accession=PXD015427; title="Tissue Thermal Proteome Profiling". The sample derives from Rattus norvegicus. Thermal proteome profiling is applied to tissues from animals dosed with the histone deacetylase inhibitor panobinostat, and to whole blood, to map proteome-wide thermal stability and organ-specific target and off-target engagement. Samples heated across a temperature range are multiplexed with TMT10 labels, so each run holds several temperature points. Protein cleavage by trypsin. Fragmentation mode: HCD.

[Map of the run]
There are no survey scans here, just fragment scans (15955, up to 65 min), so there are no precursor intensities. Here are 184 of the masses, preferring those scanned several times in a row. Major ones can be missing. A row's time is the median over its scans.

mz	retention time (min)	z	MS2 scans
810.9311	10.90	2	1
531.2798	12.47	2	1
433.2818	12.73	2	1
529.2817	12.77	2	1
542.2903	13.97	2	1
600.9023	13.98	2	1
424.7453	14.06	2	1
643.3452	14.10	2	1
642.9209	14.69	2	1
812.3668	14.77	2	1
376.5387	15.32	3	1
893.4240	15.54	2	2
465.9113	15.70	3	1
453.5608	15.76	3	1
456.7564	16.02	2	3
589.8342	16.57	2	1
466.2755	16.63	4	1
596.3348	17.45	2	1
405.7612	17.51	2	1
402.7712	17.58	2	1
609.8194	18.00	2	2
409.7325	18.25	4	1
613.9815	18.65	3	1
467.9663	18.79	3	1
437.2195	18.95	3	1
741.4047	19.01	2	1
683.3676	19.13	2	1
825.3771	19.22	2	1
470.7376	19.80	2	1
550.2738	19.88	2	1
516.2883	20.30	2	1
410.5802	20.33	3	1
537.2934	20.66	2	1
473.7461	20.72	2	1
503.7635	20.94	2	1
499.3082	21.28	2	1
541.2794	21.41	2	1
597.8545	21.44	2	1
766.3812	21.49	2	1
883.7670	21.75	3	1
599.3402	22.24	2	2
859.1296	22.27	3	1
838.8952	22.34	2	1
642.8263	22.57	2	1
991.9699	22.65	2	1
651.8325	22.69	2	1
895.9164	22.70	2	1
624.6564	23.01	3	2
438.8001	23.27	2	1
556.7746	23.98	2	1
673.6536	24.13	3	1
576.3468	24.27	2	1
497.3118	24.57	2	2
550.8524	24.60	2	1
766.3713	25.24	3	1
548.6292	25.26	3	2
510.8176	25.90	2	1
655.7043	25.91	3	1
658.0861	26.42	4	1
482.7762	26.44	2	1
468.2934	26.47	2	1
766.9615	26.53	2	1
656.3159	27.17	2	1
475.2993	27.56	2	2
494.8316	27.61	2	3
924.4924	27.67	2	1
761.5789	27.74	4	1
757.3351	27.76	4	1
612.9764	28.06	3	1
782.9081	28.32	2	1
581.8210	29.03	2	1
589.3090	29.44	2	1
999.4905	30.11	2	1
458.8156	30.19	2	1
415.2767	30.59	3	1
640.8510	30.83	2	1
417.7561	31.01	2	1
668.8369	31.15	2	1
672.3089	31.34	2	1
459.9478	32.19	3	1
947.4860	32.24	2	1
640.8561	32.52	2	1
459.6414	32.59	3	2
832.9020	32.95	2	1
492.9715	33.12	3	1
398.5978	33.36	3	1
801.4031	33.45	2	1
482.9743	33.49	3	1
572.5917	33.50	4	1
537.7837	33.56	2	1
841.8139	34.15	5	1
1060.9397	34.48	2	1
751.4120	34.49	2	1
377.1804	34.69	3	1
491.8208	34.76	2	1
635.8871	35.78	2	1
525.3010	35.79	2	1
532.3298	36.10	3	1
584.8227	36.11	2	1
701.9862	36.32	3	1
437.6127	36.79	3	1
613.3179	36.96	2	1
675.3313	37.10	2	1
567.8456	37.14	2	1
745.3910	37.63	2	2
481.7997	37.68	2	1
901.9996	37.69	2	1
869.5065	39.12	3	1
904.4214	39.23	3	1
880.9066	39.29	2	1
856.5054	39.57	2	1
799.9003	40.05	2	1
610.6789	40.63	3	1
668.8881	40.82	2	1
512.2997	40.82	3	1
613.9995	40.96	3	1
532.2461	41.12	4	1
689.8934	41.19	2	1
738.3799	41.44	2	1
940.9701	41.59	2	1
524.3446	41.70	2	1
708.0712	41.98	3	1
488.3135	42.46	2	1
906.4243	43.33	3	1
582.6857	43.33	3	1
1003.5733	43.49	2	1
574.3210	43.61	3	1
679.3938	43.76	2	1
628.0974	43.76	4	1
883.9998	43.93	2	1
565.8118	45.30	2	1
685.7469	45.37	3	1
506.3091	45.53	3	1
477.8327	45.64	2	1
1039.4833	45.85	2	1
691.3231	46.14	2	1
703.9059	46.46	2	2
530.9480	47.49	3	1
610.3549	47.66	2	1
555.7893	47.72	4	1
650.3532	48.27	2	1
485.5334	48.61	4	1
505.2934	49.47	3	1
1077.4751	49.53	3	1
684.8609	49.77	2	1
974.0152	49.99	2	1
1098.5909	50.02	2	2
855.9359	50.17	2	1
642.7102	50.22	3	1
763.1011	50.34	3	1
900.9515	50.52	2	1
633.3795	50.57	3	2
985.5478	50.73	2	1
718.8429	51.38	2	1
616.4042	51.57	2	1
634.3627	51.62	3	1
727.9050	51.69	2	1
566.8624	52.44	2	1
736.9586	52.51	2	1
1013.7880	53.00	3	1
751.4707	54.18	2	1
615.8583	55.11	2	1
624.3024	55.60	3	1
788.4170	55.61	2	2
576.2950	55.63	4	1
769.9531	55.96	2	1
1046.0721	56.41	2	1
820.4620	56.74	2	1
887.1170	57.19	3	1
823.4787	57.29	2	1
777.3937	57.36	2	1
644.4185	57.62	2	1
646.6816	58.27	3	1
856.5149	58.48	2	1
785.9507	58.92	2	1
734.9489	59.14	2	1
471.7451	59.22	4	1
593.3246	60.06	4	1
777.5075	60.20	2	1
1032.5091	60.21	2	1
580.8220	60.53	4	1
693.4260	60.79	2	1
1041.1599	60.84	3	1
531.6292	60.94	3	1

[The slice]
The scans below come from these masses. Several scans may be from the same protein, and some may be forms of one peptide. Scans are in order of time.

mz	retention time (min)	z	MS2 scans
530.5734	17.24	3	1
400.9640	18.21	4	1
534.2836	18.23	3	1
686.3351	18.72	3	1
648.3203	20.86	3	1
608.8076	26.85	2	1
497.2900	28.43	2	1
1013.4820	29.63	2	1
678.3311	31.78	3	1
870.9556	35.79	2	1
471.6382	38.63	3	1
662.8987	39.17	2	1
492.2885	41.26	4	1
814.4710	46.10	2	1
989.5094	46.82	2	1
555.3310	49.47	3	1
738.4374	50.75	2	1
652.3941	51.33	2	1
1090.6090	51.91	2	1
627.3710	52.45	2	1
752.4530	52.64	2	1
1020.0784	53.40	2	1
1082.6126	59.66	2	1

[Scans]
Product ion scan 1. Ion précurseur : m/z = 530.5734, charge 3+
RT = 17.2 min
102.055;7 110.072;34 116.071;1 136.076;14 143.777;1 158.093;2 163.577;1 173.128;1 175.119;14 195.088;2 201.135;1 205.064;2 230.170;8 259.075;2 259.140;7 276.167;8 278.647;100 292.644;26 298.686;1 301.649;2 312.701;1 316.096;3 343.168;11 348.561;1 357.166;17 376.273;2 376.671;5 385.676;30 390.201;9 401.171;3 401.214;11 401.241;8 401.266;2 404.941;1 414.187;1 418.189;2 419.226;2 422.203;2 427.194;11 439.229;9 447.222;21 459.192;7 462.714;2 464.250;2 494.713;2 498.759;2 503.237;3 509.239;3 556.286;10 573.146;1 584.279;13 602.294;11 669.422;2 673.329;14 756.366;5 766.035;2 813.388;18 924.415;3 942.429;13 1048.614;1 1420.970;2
Proposed peptide: [TMT6plex]-C[Carbamidomethyl]GHEGM[Oxidation]AYYTR
Assignment confidence: near certain
Other contenders: nothing close
Peak identities: imm(E) at 102.055; imm(H) at 110.072; imm(Y) at 136.076; y1-NH3 at 158.093; y1 at 175.119; internal GH at 195.088; internal GM[Oxidation] at 205.064; intact tag at 230.170; y2-NH3 at 259.140; y2 at 276.167; b3^2 at 292.644; y4^2 at 301.649; b4^2 at 357.166; b5-H2O^2 at 376.671; b5^2 at 385.676; b1 at 390.201; a2 at 419.226; y3-NH3 at 422.203; y3 at 439.229; b2 at 447.222; b6^2 at 459.192; b7^2 at 494.713; precursor-CH4SO^3 at 509.239; a3 at 556.286; b3 at 584.279; y4 at 602.294; y5 at 673.329; y6-CH4SO at 756.366; y7-CH4SO at 813.388; b7-CH4SO at 924.415; y8-CH4SO at 942.429

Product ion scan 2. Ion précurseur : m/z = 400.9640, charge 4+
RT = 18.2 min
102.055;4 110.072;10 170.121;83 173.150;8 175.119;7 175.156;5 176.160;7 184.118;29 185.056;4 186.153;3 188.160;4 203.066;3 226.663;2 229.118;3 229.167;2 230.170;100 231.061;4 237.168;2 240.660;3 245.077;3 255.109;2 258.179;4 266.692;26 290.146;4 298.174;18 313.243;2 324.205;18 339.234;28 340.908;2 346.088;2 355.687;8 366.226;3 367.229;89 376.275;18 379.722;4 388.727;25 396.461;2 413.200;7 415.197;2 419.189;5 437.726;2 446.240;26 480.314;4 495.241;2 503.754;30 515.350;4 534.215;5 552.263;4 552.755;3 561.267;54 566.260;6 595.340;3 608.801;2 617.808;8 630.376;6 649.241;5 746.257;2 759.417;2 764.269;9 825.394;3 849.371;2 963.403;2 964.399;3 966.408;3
Proposed peptide: [TMT6plex]-HLDDDEDRK[TMT6plex]
Assignment confidence: near certain
Other contenders: nothing close
Peak identities: imm(E) at 102.055; imm(H) at 110.072; b1^2 at 184.118; internal DD-CO at 203.066; internal LD at 229.118; intact tag at 230.170; internal DD at 231.061; b2^2 at 240.660; internal DE at 245.077; y2-NH3^2 at 258.179; y2^2 at 266.692; b3^2 at 298.174; y3^2 at 324.205; a1 at 339.234; internal DDD at 346.088; b4^2 at 355.687; b1 at 367.229; y1 at 376.275; y4-H2O^2 at 379.722; y4^2 at 388.727; precursor-H2O^4 at 396.461; b5^2 at 413.200; y5-NH3^2 at 437.726; y5^2 at 446.240; b2 at 480.314; y6-NH3^2 at 495.241; y6^2 at 503.754; y2-NH3 at 515.350; y7-H2O^2 at 552.263; y7-NH3^2 at 552.755; y7^2 at 561.267; b3 at 595.340; y8-H2O^2 at 608.801; y8^2 at 617.808; y3-NH3 at 630.376; y4-NH3 at 759.417; b5 at 825.394

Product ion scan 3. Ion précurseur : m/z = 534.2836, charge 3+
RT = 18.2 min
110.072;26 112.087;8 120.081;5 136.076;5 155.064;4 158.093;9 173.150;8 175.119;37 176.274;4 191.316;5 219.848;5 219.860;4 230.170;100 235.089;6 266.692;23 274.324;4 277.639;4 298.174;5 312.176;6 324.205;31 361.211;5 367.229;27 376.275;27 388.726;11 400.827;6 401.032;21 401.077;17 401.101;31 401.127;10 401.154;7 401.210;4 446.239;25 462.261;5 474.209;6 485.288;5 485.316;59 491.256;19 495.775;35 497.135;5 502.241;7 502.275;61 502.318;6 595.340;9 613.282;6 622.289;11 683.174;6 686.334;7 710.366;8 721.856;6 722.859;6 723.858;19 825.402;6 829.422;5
The same neutral mass as scan 2, in a different charge state and at about the same time. Recurring here: scan 2's b1, b3, b3^2, y1, y2^2, y3^2, y4^2 and y5^2.
Proposed peptide: [TMT6plex]-HLDDDEDRK[TMT6plex]
Assignment confidence: near certain
Other contenders: nothing close
Peak identities: imm(H) at 110.072; imm(R-NH3) at 112.087; intact tag at 230.170; y2^2 at 266.692; b3^2 at 298.174; y3^2 at 324.205; b1 at 367.229; y1 at 376.275; y4^2 at 388.726; y5^2 at 446.239; b3 at 595.340; b8^2 at 613.282; b4 at 710.366

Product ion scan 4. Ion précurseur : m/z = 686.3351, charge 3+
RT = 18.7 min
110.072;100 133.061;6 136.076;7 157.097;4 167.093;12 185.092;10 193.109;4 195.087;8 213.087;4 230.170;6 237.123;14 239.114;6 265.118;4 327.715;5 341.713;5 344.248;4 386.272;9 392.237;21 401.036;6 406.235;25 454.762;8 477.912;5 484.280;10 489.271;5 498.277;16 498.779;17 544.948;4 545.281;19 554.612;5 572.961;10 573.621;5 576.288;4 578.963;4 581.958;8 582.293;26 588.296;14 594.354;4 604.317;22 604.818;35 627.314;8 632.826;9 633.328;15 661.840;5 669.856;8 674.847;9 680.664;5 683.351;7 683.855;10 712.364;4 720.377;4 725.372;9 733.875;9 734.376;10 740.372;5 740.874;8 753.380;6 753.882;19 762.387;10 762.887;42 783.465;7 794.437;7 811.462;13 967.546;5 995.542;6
Proposed peptide: [TMT6plex]-RPGAAEPSPDGTTGHTYN
Assignment confidence: near certain
Other contenders: nothing close
Peak identities: imm(H) at 110.072; y1 at 133.061; imm(Y) at 136.076; internal PS-CO at 157.097; internal GH-CO at 167.093; internal PS at 185.092; internal GH at 195.087; internal PD at 213.087; intact tag at 230.170; internal TY-CO at 237.123; internal HT at 239.114; internal TY at 265.118; b5^2 at 341.713; b1 at 386.272; b6^2 at 406.235; b7^2 at 454.762; b8-H2O^2 at 489.271; b8^2 at 498.277; b8^2 M+1 at 498.779; b4-NH3 at 594.354; b10^2 at 604.317; b11^2 at 632.826; precursor-NH3^3 at 680.664; b12^2 at 683.351; b12^2 M+1 at 683.855; b13^2 at 733.875; b13^2 M+1 at 734.376; b14-H2O^2 at 753.380; b14^2 at 762.387; a6 at 783.465; b6-NH3 at 794.437; b6 at 811.462; a8 at 967.546; b8 at 995.542

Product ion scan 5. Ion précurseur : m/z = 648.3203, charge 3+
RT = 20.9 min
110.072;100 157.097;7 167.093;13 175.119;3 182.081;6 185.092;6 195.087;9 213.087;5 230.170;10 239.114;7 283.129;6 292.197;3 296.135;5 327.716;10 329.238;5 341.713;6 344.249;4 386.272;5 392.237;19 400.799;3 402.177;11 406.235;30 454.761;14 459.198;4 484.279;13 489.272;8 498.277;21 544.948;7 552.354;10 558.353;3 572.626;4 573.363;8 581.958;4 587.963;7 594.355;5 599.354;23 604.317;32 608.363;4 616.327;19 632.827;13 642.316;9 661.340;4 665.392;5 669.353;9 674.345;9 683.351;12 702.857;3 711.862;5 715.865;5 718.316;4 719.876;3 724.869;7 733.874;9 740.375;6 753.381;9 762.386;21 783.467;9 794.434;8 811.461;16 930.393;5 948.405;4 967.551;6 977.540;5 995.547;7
Compared with scan 4, this peptide measures about 114.04 Da lighter. Recurring here: scan 4's b7^2, b8, b8^2, b10^2, b11^2, b12^2, b13^2 and b14^2.
Proposed peptide: [TMT6plex]-RPGAAEPSPDGTTGHTY
Assignment confidence: near certain
Other contenders: nothing close
Peak identities: imm(H) at 110.072; internal PS-CO at 157.097; internal GH-CO at 167.093; y1 at 182.081; internal PS at 185.092; internal GH at 195.087; internal PD at 213.087; intact tag at 230.170; internal HT at 239.114; y2 at 283.129; internal TGH at 296.135; b5^2 at 341.713; b1 at 386.272; y3-H2O at 402.177; b6^2 at 406.235; b7^2 at 454.761; y4-H2O at 459.198; b8-H2O^2 at 489.272; b8^2 at 498.277; b4-NH3 at 594.355; b10^2 at 604.317; b11^2 at 632.827; precursor-H2O^3 at 642.316; b5-NH3 at 665.392; b12-H2O^2 at 674.345; b12^2 at 683.351; y7-H2O at 718.316; b13-H2O^2 at 724.869; b13^2 at 733.874; b14-H2O^2 at 753.381; b14^2 at 762.386; a6 at 783.467; b6-NH3 at 794.434; b6 at 811.461; y9-H2O at 930.393; y9 at 948.405; a8 at 967.551; b8-H2O at 977.540; b8 at 995.547

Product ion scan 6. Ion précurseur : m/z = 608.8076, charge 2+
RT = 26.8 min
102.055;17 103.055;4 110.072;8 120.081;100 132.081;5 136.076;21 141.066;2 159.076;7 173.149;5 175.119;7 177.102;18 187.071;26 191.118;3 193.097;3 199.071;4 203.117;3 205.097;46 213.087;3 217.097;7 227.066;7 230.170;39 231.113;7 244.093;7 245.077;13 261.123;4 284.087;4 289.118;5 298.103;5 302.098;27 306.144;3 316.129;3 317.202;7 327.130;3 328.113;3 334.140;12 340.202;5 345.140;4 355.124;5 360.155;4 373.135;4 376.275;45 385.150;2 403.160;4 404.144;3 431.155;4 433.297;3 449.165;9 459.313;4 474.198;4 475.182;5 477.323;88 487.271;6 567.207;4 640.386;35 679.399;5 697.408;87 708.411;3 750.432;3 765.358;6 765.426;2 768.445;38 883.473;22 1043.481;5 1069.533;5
Proposed peptide: FGEDAGYTK[TMT6plex]
Assignment confidence: near certain
Other contenders: nothing close
Peak identities: imm(E) at 102.055; imm(F) at 120.081; imm(Y) at 136.076; internal GE-CO at 159.076; a2 at 177.102; internal GE at 187.071; b2 at 205.097; internal ED-H2O at 227.066; intact tag at 230.170; internal DAG at 244.093; internal ED at 245.077; internal GED-H2O at 284.087; internal GED at 302.098; a3 at 306.144; b3-H2O at 316.129; b3 at 334.140; y4-H2O^2 at 340.202; internal GEDA at 373.135; y1 at 376.275; b4-H2O at 431.155; b4 at 449.165; y2-H2O at 459.313; y2 at 477.323; y3 at 640.386; y4-H2O at 679.399; y4 at 697.408; y5-H2O at 750.432; y5 at 768.445; y6 at 883.473; y8 at 1069.533

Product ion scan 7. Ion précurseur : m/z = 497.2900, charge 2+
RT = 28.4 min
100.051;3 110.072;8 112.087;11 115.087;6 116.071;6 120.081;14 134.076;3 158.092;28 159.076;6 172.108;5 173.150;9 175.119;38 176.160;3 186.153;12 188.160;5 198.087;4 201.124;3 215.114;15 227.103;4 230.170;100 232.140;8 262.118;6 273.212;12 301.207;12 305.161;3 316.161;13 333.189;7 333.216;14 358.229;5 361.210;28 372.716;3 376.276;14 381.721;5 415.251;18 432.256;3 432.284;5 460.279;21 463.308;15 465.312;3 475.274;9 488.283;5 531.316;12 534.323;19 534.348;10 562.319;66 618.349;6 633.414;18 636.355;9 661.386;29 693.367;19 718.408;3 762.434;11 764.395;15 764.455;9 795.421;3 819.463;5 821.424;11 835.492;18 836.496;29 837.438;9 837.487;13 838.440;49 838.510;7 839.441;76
Proposed peptide: [TMT6plex]-AGGFVTGR
Assignment confidence: near certain
Other contenders: nothing close
Peak identities: imm(R-NH3) at 112.087; imm(F) at 120.081; y1-NH3 at 158.092; y1 at 175.119; y2-NH3 at 215.114; intact tag at 230.170; y2 at 232.140; internal GGF at 262.118; a1 at 273.212; b1 at 301.207; y3-NH3 at 316.161; y3 at 333.189; b2 at 358.229; b3 at 415.251; y4 at 432.256; precursor-H2O^2 at 488.283; a4 at 534.323; b4 at 562.319; b5 at 661.386; y7 at 693.367; b6 at 762.434; b7 at 819.463

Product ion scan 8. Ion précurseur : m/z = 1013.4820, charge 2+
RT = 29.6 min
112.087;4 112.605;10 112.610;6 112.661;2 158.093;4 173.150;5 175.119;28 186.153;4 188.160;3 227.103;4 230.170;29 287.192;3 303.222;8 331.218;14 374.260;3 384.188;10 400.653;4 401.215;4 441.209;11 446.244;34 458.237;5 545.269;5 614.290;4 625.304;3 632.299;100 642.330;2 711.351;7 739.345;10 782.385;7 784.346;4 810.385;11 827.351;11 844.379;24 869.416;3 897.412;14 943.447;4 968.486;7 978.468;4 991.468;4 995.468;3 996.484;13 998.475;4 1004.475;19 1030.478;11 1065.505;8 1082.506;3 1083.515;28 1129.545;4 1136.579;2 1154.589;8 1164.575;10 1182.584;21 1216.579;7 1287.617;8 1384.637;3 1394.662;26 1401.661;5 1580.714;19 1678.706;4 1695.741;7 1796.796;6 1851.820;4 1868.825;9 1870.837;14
Proposed peptide: no peptide assigned

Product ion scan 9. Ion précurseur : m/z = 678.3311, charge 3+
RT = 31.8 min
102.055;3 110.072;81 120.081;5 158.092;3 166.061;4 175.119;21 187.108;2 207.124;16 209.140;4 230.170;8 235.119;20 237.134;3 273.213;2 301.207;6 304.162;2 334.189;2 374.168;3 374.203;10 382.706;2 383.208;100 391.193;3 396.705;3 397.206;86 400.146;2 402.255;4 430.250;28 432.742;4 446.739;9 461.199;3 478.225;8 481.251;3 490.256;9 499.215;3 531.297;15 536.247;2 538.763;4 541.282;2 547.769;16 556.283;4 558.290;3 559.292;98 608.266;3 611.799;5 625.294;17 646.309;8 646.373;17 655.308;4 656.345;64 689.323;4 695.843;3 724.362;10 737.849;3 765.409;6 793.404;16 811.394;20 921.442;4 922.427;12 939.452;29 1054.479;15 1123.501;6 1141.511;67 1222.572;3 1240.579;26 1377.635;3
Proposed peptide: [TMT6plex]-AEEPHVSDQSVFSSER
Assignment confidence: near certain
Other contenders: nothing close
Peak identities: imm(E) at 102.055; imm(H) at 110.072; imm(F) at 120.081; y1-NH3 at 158.092; y1 at 175.119; internal VS at 187.108; internal PH-CO at 207.124; internal HV-CO at 209.140; intact tag at 230.170; internal PH at 235.119; internal HV at 237.134; a1 at 273.213; b1 at 301.207; y2 at 304.162; internal PHV at 334.189; y3-NH3 at 374.168; y3 at 391.193; b5^2 at 397.206; a2 at 402.255; b2 at 430.250; b6^2 at 446.739; y4-NH3 at 461.199; y4 at 478.225; b7-H2O^2 at 481.251; b7^2 at 490.256; a3 at 531.297; internal PHVSD at 536.247; b8-H2O^2 at 538.763; b3-H2O at 541.282; b8^2 at 547.769; b3 at 559.292; y5-NH3 at 608.266; b9^2 at 611.799; y5 at 625.294; b10-H2O^2 at 646.309; b10^2 at 655.308; b4 at 656.345; y12^2 at 689.323; b11-H2O^2 at 695.843; y6 at 724.362; y13^2 at 737.849; a5 at 765.409; b5 at 793.404; y7 at 811.394; y8-H2O at 921.442; y8-NH3 at 922.427; y8 at 939.452; y9 at 1054.479; y10-H2O at 1123.501; y10 at 1141.511; y11 at 1240.579; y12 at 1377.635

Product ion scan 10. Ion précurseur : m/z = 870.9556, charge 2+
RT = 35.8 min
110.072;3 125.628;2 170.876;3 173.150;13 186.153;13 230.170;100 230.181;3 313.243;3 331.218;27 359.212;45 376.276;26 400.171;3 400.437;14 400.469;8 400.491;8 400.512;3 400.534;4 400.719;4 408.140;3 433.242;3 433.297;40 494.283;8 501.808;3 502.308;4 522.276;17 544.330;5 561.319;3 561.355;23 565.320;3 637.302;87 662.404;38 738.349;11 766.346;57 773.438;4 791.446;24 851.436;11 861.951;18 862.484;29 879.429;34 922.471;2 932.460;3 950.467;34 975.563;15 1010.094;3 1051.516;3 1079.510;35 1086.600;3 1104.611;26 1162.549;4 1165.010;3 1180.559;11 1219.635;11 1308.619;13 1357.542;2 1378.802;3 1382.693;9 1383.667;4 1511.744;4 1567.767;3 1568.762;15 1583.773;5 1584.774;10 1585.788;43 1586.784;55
Proposed peptide: [TMT6plex]-EYDELAETQGK[TMT6plex]
Assignment confidence: near certain
Other contenders: nothing close
Peak identities: intact tag at 230.170; a1 at 331.218; b1 at 359.212; y1 at 376.276; internal YDE at 408.140; y2 at 433.297; a2 at 494.283; b2 at 522.276; y3-NH3 at 544.330; y3 at 561.355; b3 at 637.302; y4 at 662.404; a4 at 738.349; b4 at 766.346; y5-H2O at 773.438; y5 at 791.446; a5 at 851.436; precursor-H2O^2 at 861.951; y6 at 862.484; b5 at 879.429; a6 at 922.471; b6-H2O at 932.460; b6 at 950.467; y7 at 975.563; a7 at 1051.516; b7 at 1079.510; y8-H2O at 1086.600; y8 at 1104.611; b8-H2O at 1162.549; b8 at 1180.559; y9 at 1219.635; b9 at 1308.619; y10 at 1382.693

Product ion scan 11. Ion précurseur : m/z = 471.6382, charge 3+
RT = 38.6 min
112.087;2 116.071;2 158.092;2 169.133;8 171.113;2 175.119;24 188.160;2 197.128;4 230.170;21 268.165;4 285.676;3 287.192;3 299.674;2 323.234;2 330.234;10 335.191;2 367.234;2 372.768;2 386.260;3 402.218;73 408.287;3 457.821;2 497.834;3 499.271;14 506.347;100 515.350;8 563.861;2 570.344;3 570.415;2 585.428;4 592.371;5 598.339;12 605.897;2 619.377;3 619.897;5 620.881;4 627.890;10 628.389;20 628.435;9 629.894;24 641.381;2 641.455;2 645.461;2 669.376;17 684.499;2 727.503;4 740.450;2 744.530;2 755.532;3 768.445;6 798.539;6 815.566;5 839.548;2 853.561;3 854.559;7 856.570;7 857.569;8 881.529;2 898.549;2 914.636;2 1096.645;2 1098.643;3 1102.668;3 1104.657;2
Proposed peptide: [TMT6plex]-GDPVAVLK[TMT6plex]R
Assignment confidence: near certain
Other contenders: nothing close
Peak identities: imm(R-NH3) at 112.087; y1-NH3 at 158.092; internal PV-CO at 169.133; internal VA at 171.113; y1 at 175.119; internal PV at 197.128; intact tag at 230.170; internal PVA at 268.165; b1 at 287.192; y3^2 at 323.234; internal PVAV at 367.234; y4^2 at 372.768; b2 at 402.218; y5^2 at 408.287; y6^2 at 457.821; y7-NH3^2 at 497.834; b3 at 499.271; y7^2 at 506.347; y2-NH3 at 515.350; y8^2 at 563.861; a4 at 570.344; internal VLK[TMT6plex] at 570.415; b4 at 598.339; b8^2 at 619.897; y3-NH3 at 628.435; a5 at 641.381; internal AVLK[TMT6plex] at 641.455; y3 at 645.461; b5 at 669.376; y4-NH3 at 727.503; a6 at 740.450; y4 at 744.530; b6 at 768.445; y5-NH3 at 798.539; y5 at 815.566; b7 at 881.529; y6 at 914.636

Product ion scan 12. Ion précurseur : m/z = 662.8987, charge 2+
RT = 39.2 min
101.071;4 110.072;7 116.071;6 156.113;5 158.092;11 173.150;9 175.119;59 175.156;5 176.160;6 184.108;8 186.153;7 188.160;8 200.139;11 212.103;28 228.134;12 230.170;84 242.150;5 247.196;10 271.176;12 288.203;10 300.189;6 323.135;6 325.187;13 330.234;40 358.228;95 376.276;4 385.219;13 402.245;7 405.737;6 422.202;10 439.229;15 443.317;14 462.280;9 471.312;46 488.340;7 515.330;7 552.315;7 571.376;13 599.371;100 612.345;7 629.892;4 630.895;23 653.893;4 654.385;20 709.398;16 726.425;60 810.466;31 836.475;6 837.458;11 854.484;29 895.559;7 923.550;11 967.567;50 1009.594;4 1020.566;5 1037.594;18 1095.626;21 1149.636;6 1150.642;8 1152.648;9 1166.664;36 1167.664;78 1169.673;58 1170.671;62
Proposed peptide: [TMT6plex]-QIQPNLNIR
Assignment confidence: near certain
Other contenders: nothing close
Peak identities: imm(Q) at 101.071; y1-NH3 at 158.092; y1 at 175.119; internal PN-CO at 184.108; internal NL-CO at 200.139; internal PN at 212.103; internal NL at 228.134; intact tag at 230.170; internal IQ at 242.150; y2-NH3 at 271.176; y2 at 288.203; internal PNL at 325.187; a1 at 330.234; b1 at 358.228; y3-NH3 at 385.219; y3 at 402.245; internal PNLN at 439.229; a2 at 443.317; b2 at 471.312; y4 at 515.330; internal PNLNI at 552.315; a3 at 571.376; b3 at 599.371; y5-NH3 at 612.345; precursor-H2O^2 at 653.893; precursor-NH3^2 at 654.385; y6-NH3 at 709.398; y6 at 726.425; b5 at 810.466; y7-NH3 at 837.458; y7 at 854.484; a6 at 895.559; b6 at 923.550; y8 at 967.567; a7 at 1009.594; b7-NH3 at 1020.566; b7 at 1037.594

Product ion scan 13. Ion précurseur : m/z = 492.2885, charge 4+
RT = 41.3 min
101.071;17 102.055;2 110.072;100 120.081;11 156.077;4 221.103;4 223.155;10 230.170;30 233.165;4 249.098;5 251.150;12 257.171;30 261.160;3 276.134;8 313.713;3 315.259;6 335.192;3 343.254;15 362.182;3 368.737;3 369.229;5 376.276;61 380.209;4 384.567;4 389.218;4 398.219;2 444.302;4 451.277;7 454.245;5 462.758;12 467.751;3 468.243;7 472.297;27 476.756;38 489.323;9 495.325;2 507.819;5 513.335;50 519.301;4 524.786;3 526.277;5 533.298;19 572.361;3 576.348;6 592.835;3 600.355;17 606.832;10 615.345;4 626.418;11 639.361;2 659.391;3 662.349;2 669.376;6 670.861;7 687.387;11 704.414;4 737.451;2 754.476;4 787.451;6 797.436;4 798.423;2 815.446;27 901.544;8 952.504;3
Proposed peptide: [TMT6plex]-IEQSQHLFQIHK[TMT6plex]
Assignment confidence: near certain
Other contenders: nothing close
Peak identities: imm(Q) at 101.071; imm(E) at 102.055; imm(H) at 110.072; imm(F) at 120.081; internal HL-CO at 223.155; intact tag at 230.170; internal LF-CO at 233.165; internal HL at 251.150; y2^2 at 257.171; internal LF at 261.160; internal FQ at 276.134; y3^2 at 313.713; a1 at 315.259; b1 at 343.254; y4-NH3^2 at 369.229; y1 at 376.276; y7^3 at 384.567; internal LFQ at 389.218; internal HLF at 398.219; a2 at 444.302; y5^2 at 451.277; b6-H2O^2 at 467.751; b6-NH3^2 at 468.243; b2 at 472.297; b6^2 at 476.756; y2-H2O at 495.325; y6^2 at 507.819; y2 at 513.335; b7-NH3^2 at 524.786; internal QHLF at 526.277; b7^2 at 533.298; a3 at 572.361; y7^2 at 576.348; b3 at 600.355; b8^2 at 606.832; y3 at 626.418; a4 at 659.391; b9-NH3^2 at 662.349; b4-H2O at 669.376; b9^2 at 670.861; b4 at 687.387; y4-NH3 at 737.451; y4 at 754.476; a5 at 787.451; b5-H2O at 797.436; b5-NH3 at 798.423; b5 at 815.446; y5 at 901.544; b6 at 952.504

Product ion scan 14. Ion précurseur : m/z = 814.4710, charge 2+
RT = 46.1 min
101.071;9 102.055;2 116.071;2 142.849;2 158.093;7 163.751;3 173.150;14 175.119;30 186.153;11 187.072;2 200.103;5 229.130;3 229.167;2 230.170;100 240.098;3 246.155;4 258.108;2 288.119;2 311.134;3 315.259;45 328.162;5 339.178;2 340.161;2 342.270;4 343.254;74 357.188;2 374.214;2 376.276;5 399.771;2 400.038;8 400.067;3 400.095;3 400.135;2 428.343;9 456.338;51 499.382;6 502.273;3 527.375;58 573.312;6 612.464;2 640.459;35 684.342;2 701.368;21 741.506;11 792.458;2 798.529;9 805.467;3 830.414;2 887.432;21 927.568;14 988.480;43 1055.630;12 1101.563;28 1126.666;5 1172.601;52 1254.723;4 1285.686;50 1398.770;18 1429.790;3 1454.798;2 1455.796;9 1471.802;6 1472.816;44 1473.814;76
Proposed peptide: [TMT6plex]-LLAITGEQAQQAR
Assignment confidence: near certain
Other contenders: nothing close
Peak identities: imm(Q) at 101.071; imm(E) at 102.055; y1-NH3 at 158.093; y1 at 175.119; internal GE at 187.072; internal QA at 200.103; y2-NH3 at 229.130; intact tag at 230.170; internal EQ-H2O at 240.098; y2 at 246.155; internal EQ at 258.108; internal TGE at 288.119; a1 at 315.259; internal QAQ at 328.162; b1 at 343.254; y3-NH3 at 357.188; y3 at 374.214; a2 at 428.343; b2 at 456.338; a3 at 499.382; y4 at 502.273; b3 at 527.375; y5 at 573.312; a4 at 612.464; b4 at 640.459; y6-NH3 at 684.342; y6 at 701.368; b5 at 741.506; b6 at 798.529; precursor-H2O^2 at 805.467; y7 at 830.414; y8 at 887.432; b7 at 927.568; y9 at 988.480; b8 at 1055.630; y10 at 1101.563; b9 at 1126.666; y11 at 1172.601; b10 at 1254.723; y12 at 1285.686

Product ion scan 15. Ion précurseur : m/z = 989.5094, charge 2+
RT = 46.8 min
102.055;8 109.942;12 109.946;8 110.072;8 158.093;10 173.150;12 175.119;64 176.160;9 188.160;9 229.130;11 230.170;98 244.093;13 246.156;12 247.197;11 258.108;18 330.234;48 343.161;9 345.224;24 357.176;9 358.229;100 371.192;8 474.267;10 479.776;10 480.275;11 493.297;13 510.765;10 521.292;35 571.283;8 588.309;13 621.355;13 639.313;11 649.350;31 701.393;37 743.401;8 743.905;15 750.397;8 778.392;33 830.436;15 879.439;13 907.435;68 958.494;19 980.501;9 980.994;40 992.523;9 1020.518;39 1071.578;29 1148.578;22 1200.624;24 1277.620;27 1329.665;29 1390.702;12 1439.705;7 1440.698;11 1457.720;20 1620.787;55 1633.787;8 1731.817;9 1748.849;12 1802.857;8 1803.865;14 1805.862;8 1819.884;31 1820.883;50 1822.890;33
Proposed peptide: [TMT6plex]-QYQEEIQELNEVAR
Assignment confidence: near certain
Other contenders: nothing close
Peak identities: imm(E) at 102.055; y1-NH3 at 158.093; y1 at 175.119; y2-NH3 at 229.130; intact tag at 230.170; internal NE at 244.093; y2 at 246.156; internal QE at 258.108; a1 at 330.234; internal NEV at 343.161; y3 at 345.224; internal ELN at 357.176; b1 at 358.229; internal EIQ at 371.192; y4 at 474.267; a2 at 493.297; b2 at 521.292; y5-NH3 at 571.283; y5 at 588.309; a3 at 621.355; b3 at 649.350; y6 at 701.393; a4 at 750.397; b4 at 778.392; y7 at 830.436; a5 at 879.439; b5 at 907.435; y8 at 958.494; precursor-H2O^2 at 980.501; precursor-NH3^2 at 980.994; a6 at 992.523; b6 at 1020.518; y9 at 1071.578; b7 at 1148.578; y10 at 1200.624; b8 at 1277.620; y11 at 1329.665; b9 at 1390.702; y12-H2O at 1439.705; y12-NH3 at 1440.698; y12 at 1457.720; y13 at 1620.787; b11 at 1633.787

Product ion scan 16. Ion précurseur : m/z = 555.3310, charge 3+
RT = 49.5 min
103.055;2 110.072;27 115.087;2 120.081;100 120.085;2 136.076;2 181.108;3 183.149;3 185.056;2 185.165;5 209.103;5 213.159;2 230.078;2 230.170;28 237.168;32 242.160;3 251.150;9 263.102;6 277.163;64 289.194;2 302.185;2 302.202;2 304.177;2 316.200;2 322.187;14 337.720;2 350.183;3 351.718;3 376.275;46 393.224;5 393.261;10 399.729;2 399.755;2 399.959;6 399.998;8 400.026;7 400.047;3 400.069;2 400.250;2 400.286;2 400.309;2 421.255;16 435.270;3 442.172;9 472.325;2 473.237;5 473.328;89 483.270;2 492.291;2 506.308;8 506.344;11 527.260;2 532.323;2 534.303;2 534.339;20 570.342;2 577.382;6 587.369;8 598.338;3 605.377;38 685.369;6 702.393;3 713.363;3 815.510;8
Proposed peptide: VLAHLAPLFDNPK[TMT6plex]
Assignment confidence: near certain
Other contenders: nothing close
Peak identities: imm(H) at 110.072; imm(F) at 120.081; internal AH-CO at 181.108; a2 at 185.165; internal AH at 209.103; b2 at 213.159; internal DN at 230.078; intact tag at 230.170; y2^2 at 237.168; internal HL at 251.150; internal FD at 263.102; internal LAH at 322.187; b7^2 at 351.718; y1 at 376.275; internal AHLA at 393.224; a4 at 393.261; b4 at 421.255; internal LAHL at 435.270; internal PLFD at 473.237; y2 at 473.328; a5 at 506.344; b5 at 534.339; y3-NH3 at 570.342; a6 at 577.382; y3 at 587.369; b6 at 605.377; y4-NH3 at 685.369; y4 at 702.393; b8 at 815.510

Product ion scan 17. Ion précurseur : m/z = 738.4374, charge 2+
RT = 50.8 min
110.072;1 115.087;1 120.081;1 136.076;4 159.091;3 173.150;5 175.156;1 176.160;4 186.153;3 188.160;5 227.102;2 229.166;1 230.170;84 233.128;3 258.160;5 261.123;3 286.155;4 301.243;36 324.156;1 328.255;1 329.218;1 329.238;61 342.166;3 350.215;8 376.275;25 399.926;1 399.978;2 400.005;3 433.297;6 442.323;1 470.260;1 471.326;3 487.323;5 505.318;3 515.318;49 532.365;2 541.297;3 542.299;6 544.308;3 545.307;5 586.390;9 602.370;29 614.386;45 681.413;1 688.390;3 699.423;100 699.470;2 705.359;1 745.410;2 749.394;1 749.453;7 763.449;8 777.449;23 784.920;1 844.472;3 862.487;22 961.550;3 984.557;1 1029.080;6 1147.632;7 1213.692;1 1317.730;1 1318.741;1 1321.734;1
Proposed peptide: [TMT6plex]-VWVYPPEK[TMT6plex]
Assignment confidence: near certain
Other contenders: nothing close
Peak identities: imm(Y) at 136.076; imm(W) at 159.091; internal PE at 227.102; intact tag at 230.170; internal YP-CO at 233.128; internal WV-CO at 258.160; internal YP at 261.123; internal WV at 286.155; a1 at 301.243; internal PPE at 324.156; b1 at 329.238; y4^2 at 350.215; y1 at 376.275; a2 at 487.323; y2 at 505.318; b2 at 515.318; a3 at 586.390; y3 at 602.370; b3 at 614.386; y4-H2O at 681.413; y4 at 699.423; a4 at 749.453; b4 at 777.449; y5-H2O at 844.472; y5 at 862.487; y6 at 961.550; y7 at 1147.632

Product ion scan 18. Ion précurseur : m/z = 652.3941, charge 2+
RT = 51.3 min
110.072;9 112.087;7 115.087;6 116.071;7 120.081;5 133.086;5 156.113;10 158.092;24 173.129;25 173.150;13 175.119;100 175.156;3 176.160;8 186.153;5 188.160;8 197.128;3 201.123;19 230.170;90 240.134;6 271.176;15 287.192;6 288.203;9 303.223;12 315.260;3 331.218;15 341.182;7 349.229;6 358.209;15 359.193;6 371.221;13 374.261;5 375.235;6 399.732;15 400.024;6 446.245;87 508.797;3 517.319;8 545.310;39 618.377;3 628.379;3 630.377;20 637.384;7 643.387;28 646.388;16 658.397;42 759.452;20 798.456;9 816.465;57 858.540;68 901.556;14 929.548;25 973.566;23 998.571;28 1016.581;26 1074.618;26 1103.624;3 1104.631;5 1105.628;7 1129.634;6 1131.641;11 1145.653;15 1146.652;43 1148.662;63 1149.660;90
Proposed peptide: [TMT6plex]-TDVLTGLSIR
Assignment confidence: near certain
Other contenders: nothing close
Peak identities: imm(R-NH3) at 112.087; y1-NH3 at 158.092; internal LS-CO at 173.129; y1 at 175.119; internal LS at 201.123; intact tag at 230.170; y2-NH3 at 271.176; y2 at 288.203; a1 at 303.223; b1 at 331.218; y3-NH3 at 358.209; internal TGLS at 359.193; y3 at 375.235; b2 at 446.245; a3 at 517.319; b3 at 545.310; y6-H2O at 628.379; precursor-H2O^2 at 643.387; y6 at 646.388; b4 at 658.397; b5 at 759.452; b6-H2O at 798.456; b6 at 816.465; y8 at 858.540; a7 at 901.556; b7 at 929.548; y9 at 973.566; b8-H2O at 998.571; b8 at 1016.581

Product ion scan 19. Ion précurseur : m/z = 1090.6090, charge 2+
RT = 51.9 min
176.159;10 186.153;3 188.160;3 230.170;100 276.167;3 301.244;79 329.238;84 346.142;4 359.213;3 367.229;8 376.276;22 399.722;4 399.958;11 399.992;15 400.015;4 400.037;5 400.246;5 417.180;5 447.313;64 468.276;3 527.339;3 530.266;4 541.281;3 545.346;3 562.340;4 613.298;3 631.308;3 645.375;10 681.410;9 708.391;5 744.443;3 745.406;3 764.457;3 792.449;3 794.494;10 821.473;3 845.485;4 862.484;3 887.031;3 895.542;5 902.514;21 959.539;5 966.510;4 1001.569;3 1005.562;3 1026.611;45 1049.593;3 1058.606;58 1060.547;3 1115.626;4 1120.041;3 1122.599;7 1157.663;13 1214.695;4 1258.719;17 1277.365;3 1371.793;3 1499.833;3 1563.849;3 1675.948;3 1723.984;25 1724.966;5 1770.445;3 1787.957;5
Proposed peptide: [TMT6plex]-VPTM[Oxidation]ALTVGVGTVM[Oxidation]DAK[TMT6plex]
Assignment confidence: near certain
Other contenders: nothing close
Peak identities: intact tag at 230.170; a1 at 301.244; b1 at 329.238; internal PTM[Oxidation] at 346.142; y1 at 376.276; internal PTM[Oxidation]A at 417.180; y2 at 447.313; b3 at 527.339; internal PTM[Oxidation]AL at 530.266; y3 at 562.340; internal PTM[Oxidation]ALT at 631.308; y4-CH4SO at 645.375; b5-CH4SO at 681.410; y5-CH4SO at 744.443; b5 at 745.406; b6-CH4SO at 794.494; y6-CH4SO at 845.485; b7-CH4SO at 895.542; y7-CH4SO at 902.514; b7 at 959.539; y7 at 966.510; b8 at 1058.606; b9 at 1115.626; y9 at 1122.599; y10-CH4SO at 1157.663; b10 at 1214.695; y11-CH4SO at 1258.719; y12-CH4SO at 1371.793

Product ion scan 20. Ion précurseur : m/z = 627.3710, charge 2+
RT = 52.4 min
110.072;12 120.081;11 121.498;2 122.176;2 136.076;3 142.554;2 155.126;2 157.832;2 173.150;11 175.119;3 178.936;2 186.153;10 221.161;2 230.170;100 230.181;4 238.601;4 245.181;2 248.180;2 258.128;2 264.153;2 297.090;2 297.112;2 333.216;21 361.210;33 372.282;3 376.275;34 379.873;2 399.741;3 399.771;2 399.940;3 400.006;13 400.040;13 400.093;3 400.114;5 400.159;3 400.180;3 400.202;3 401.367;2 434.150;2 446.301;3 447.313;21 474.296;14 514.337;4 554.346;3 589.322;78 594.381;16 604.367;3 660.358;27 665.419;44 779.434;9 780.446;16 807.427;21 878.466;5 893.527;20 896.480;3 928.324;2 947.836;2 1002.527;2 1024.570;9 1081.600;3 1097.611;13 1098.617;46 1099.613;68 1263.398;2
Proposed peptide: [TMT6plex]-MLDAFAK[TMT6plex]
Assignment confidence: near certain
Other contenders: nothing close
Peak identities: imm(F) at 120.081; intact tag at 230.170; y4^2 at 333.216; b1 at 361.210; y1 at 376.275; a2 at 446.301; y2 at 447.313; b2 at 474.296; b3 at 589.322; y3 at 594.381; b4 at 660.358; y4 at 665.419; a5 at 779.434; y5 at 780.446; b5 at 807.427; b6 at 878.466; y6 at 893.527

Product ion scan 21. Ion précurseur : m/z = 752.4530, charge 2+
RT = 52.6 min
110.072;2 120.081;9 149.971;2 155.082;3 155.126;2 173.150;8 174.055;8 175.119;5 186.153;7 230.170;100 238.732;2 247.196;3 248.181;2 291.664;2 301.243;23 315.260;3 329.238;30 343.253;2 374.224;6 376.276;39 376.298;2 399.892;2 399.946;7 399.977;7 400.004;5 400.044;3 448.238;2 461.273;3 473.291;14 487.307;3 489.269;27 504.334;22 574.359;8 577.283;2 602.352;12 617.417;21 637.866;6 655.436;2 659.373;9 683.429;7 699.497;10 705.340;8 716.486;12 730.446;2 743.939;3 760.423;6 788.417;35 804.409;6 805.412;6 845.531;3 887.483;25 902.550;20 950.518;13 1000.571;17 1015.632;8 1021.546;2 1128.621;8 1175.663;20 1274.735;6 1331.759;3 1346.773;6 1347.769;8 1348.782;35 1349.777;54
Proposed peptide: [TMT6plex]-VC[Carbamidomethyl]LGEVLQK[TMT6plex]
Assignment confidence: near certain
Other contenders: nothing close
Peak identities: intact tag at 230.170; a1 at 301.243; b1 at 329.238; y1 at 376.276; a2 at 461.273; y2-NH3 at 487.307; b2 at 489.269; y2 at 504.334; a3 at 574.359; b3 at 602.352; y3 at 617.417; b4 at 659.373; y4 at 716.486; precursor-NH3^2 at 743.939; a5 at 760.423; b5 at 788.417; y5 at 845.531; b6 at 887.483; y6 at 902.550; b7 at 1000.571; y7 at 1015.632; b8 at 1128.621; y8 at 1175.663

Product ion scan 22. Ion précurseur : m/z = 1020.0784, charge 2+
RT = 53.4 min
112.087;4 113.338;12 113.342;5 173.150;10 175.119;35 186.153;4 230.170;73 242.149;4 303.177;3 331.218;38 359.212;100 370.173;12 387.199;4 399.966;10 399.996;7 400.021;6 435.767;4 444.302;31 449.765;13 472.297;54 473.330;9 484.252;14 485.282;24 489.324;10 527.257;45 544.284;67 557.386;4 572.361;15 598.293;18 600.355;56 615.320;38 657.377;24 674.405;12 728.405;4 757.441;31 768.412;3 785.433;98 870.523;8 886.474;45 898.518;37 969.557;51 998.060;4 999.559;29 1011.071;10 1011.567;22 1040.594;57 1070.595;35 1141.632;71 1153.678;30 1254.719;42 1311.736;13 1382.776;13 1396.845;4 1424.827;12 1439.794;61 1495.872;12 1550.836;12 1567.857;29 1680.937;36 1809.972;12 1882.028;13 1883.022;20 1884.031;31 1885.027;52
Proposed peptide: [TMT6plex]-ELQGQIAAITGIAPGSQR
Assignment confidence: near certain
Other contenders: nothing close
Peak identities: imm(R-NH3) at 112.087; y1 at 175.119; intact tag at 230.170; internal LQ at 242.149; y2 at 303.177; a1 at 331.218; b1 at 359.212; internal PGSQ at 370.173; a2 at 444.302; b2 at 472.297; y5-NH3 at 527.257; y5 at 544.284; a3 at 572.361; y6-NH3 at 598.293; b3 at 600.355; y6 at 615.320; b4 at 657.377; y7 at 728.405; a5 at 757.441; b5-NH3 at 768.412; b5 at 785.433; a6 at 870.523; y9 at 886.474; b6 at 898.518; b7 at 969.557; y10 at 999.559; precursor-H2O^2 at 1011.071; precursor-NH3^2 at 1011.567; b8 at 1040.594; y11 at 1070.595; y12 at 1141.632; b9 at 1153.678; b10 at 1254.719; b11 at 1311.736; y14 at 1382.776; a12 at 1396.845; b12 at 1424.827; y15 at 1439.794; b13 at 1495.872; y16-NH3 at 1550.836; y16 at 1567.857; y17 at 1680.937

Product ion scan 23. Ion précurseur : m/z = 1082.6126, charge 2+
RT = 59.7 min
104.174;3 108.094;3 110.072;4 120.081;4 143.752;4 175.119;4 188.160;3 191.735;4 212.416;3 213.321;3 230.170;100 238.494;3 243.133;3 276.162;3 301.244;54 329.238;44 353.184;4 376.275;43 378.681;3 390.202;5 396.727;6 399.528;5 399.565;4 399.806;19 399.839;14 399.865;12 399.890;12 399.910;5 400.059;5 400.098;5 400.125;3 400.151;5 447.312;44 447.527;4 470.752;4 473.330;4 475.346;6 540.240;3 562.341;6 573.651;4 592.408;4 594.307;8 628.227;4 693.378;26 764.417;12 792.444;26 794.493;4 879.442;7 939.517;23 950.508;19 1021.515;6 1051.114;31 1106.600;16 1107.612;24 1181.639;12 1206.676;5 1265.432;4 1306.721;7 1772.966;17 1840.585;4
Relative to scan 19, this peptide measures about 15.99 Da lighter. The peaks in common include scan 19's b1, y1, y2 and y3. Moved by the same mass: that scan's y7 to 950.508, y9 to 1106.600.
Proposed peptide: [TMT6plex]-VPTM[Oxidation]ALTVGVGTVMDAK[TMT6plex]
Assignment confidence: near certain
Other contenders: nothing close
Peak identities: intact tag at 230.170; a1 at 301.244; b1 at 329.238; y1 at 376.275; y2 at 447.312; y3 at 562.341; y4 at 693.378; y5 at 792.444; b6-CH4SO at 794.493; y7 at 950.508; y9 at 1106.600; y11 at 1306.721

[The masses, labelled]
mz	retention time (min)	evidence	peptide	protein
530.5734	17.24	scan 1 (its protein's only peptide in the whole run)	[TMT6plex]-C[Carbamidomethyl]GHEGM[Oxidation]AYYTR	Polr1h (rests on one peptide)
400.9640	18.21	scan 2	[TMT6plex]-HLDDDEDRK[TMT6plex]	Casc3
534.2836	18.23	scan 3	[TMT6plex]-HLDDDEDRK[TMT6plex]	Casc3
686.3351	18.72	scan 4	[TMT6plex]-RPGAAEPSPDGTTGHTYN	Fn1
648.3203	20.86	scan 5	[TMT6plex]-RPGAAEPSPDGTTGHTY	Fn1
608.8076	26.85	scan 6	FGEDAGYTK[TMT6plex]	Yod1
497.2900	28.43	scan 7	[TMT6plex]-AGGFVTGR	Polr1a
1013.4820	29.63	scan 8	unknown	-
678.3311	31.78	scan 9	[TMT6plex]-AEEPHVSDQSVFSSER	Tmpo
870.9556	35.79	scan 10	[TMT6plex]-EYDELAETQGK[TMT6plex]	Kdm1a
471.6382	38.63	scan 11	[TMT6plex]-GDPVAVLK[TMT6plex]R	Rrbp1
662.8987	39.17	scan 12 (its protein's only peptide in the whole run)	[TMT6plex]-QIQPNLNIR	Ly86 (rests on one peptide)
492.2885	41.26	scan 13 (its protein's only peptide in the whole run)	[TMT6plex]-IEQSQHLFQIHK[TMT6plex]	Arfip1 (rests on one peptide)
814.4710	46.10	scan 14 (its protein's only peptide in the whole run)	[TMT6plex]-LLAITGEQAQQAR	Aars2 (rests on one peptide)
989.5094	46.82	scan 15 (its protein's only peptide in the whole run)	[TMT6plex]-QYQEEIQELNEVAR	Fgfr1op2 (rests on one peptide)
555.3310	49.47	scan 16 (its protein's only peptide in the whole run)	VLAHLAPLFDNPK[TMT6plex]	Ints3 (rests on one peptide)
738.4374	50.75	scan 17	[TMT6plex]-VWVYPPEK[TMT6plex]	Hpx
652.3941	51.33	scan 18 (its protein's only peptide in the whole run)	[TMT6plex]-TDVLTGLSIR	Samd1 (rests on one peptide)
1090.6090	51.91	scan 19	[TMT6plex]-VPTM[Oxidation]ALTVGVGTVM[Oxidation]DAK[TMT6plex]	Gnpda1
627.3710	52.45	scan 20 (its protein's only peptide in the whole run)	[TMT6plex]-MLDAFAK[TMT6plex]	Crot (rests on one peptide)
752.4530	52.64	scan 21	[TMT6plex]-VC[Carbamidomethyl]LGEVLQK[TMT6plex]	Polr1a
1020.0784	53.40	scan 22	[TMT6plex]-ELQGQIAAITGIAPGSQR	Yod1
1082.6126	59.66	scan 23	[TMT6plex]-VPTM[Oxidation]ALTVGVGTVMDAK[TMT6plex]	Gnpda1

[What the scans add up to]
- Scans 4 and 5: 2 peptides of Fibronectin (Fn1, P04937). These scans cover residues 2425-2442 of its 2477 residues.
- Scans 6 and 22: 2 peptides of Ubiquitin thioesterase OTU1 (Yod1, Q32Q05). These scans cover residues 66-83 and 244-252 of its 343 residues.
- Scans 7 and 21: 2 peptides of DNA-directed RNA polymerase I subunit RPA1 (Polr1a, O54889). These scans cover residues 954-961 and 1295-1303 of its 1716 residues.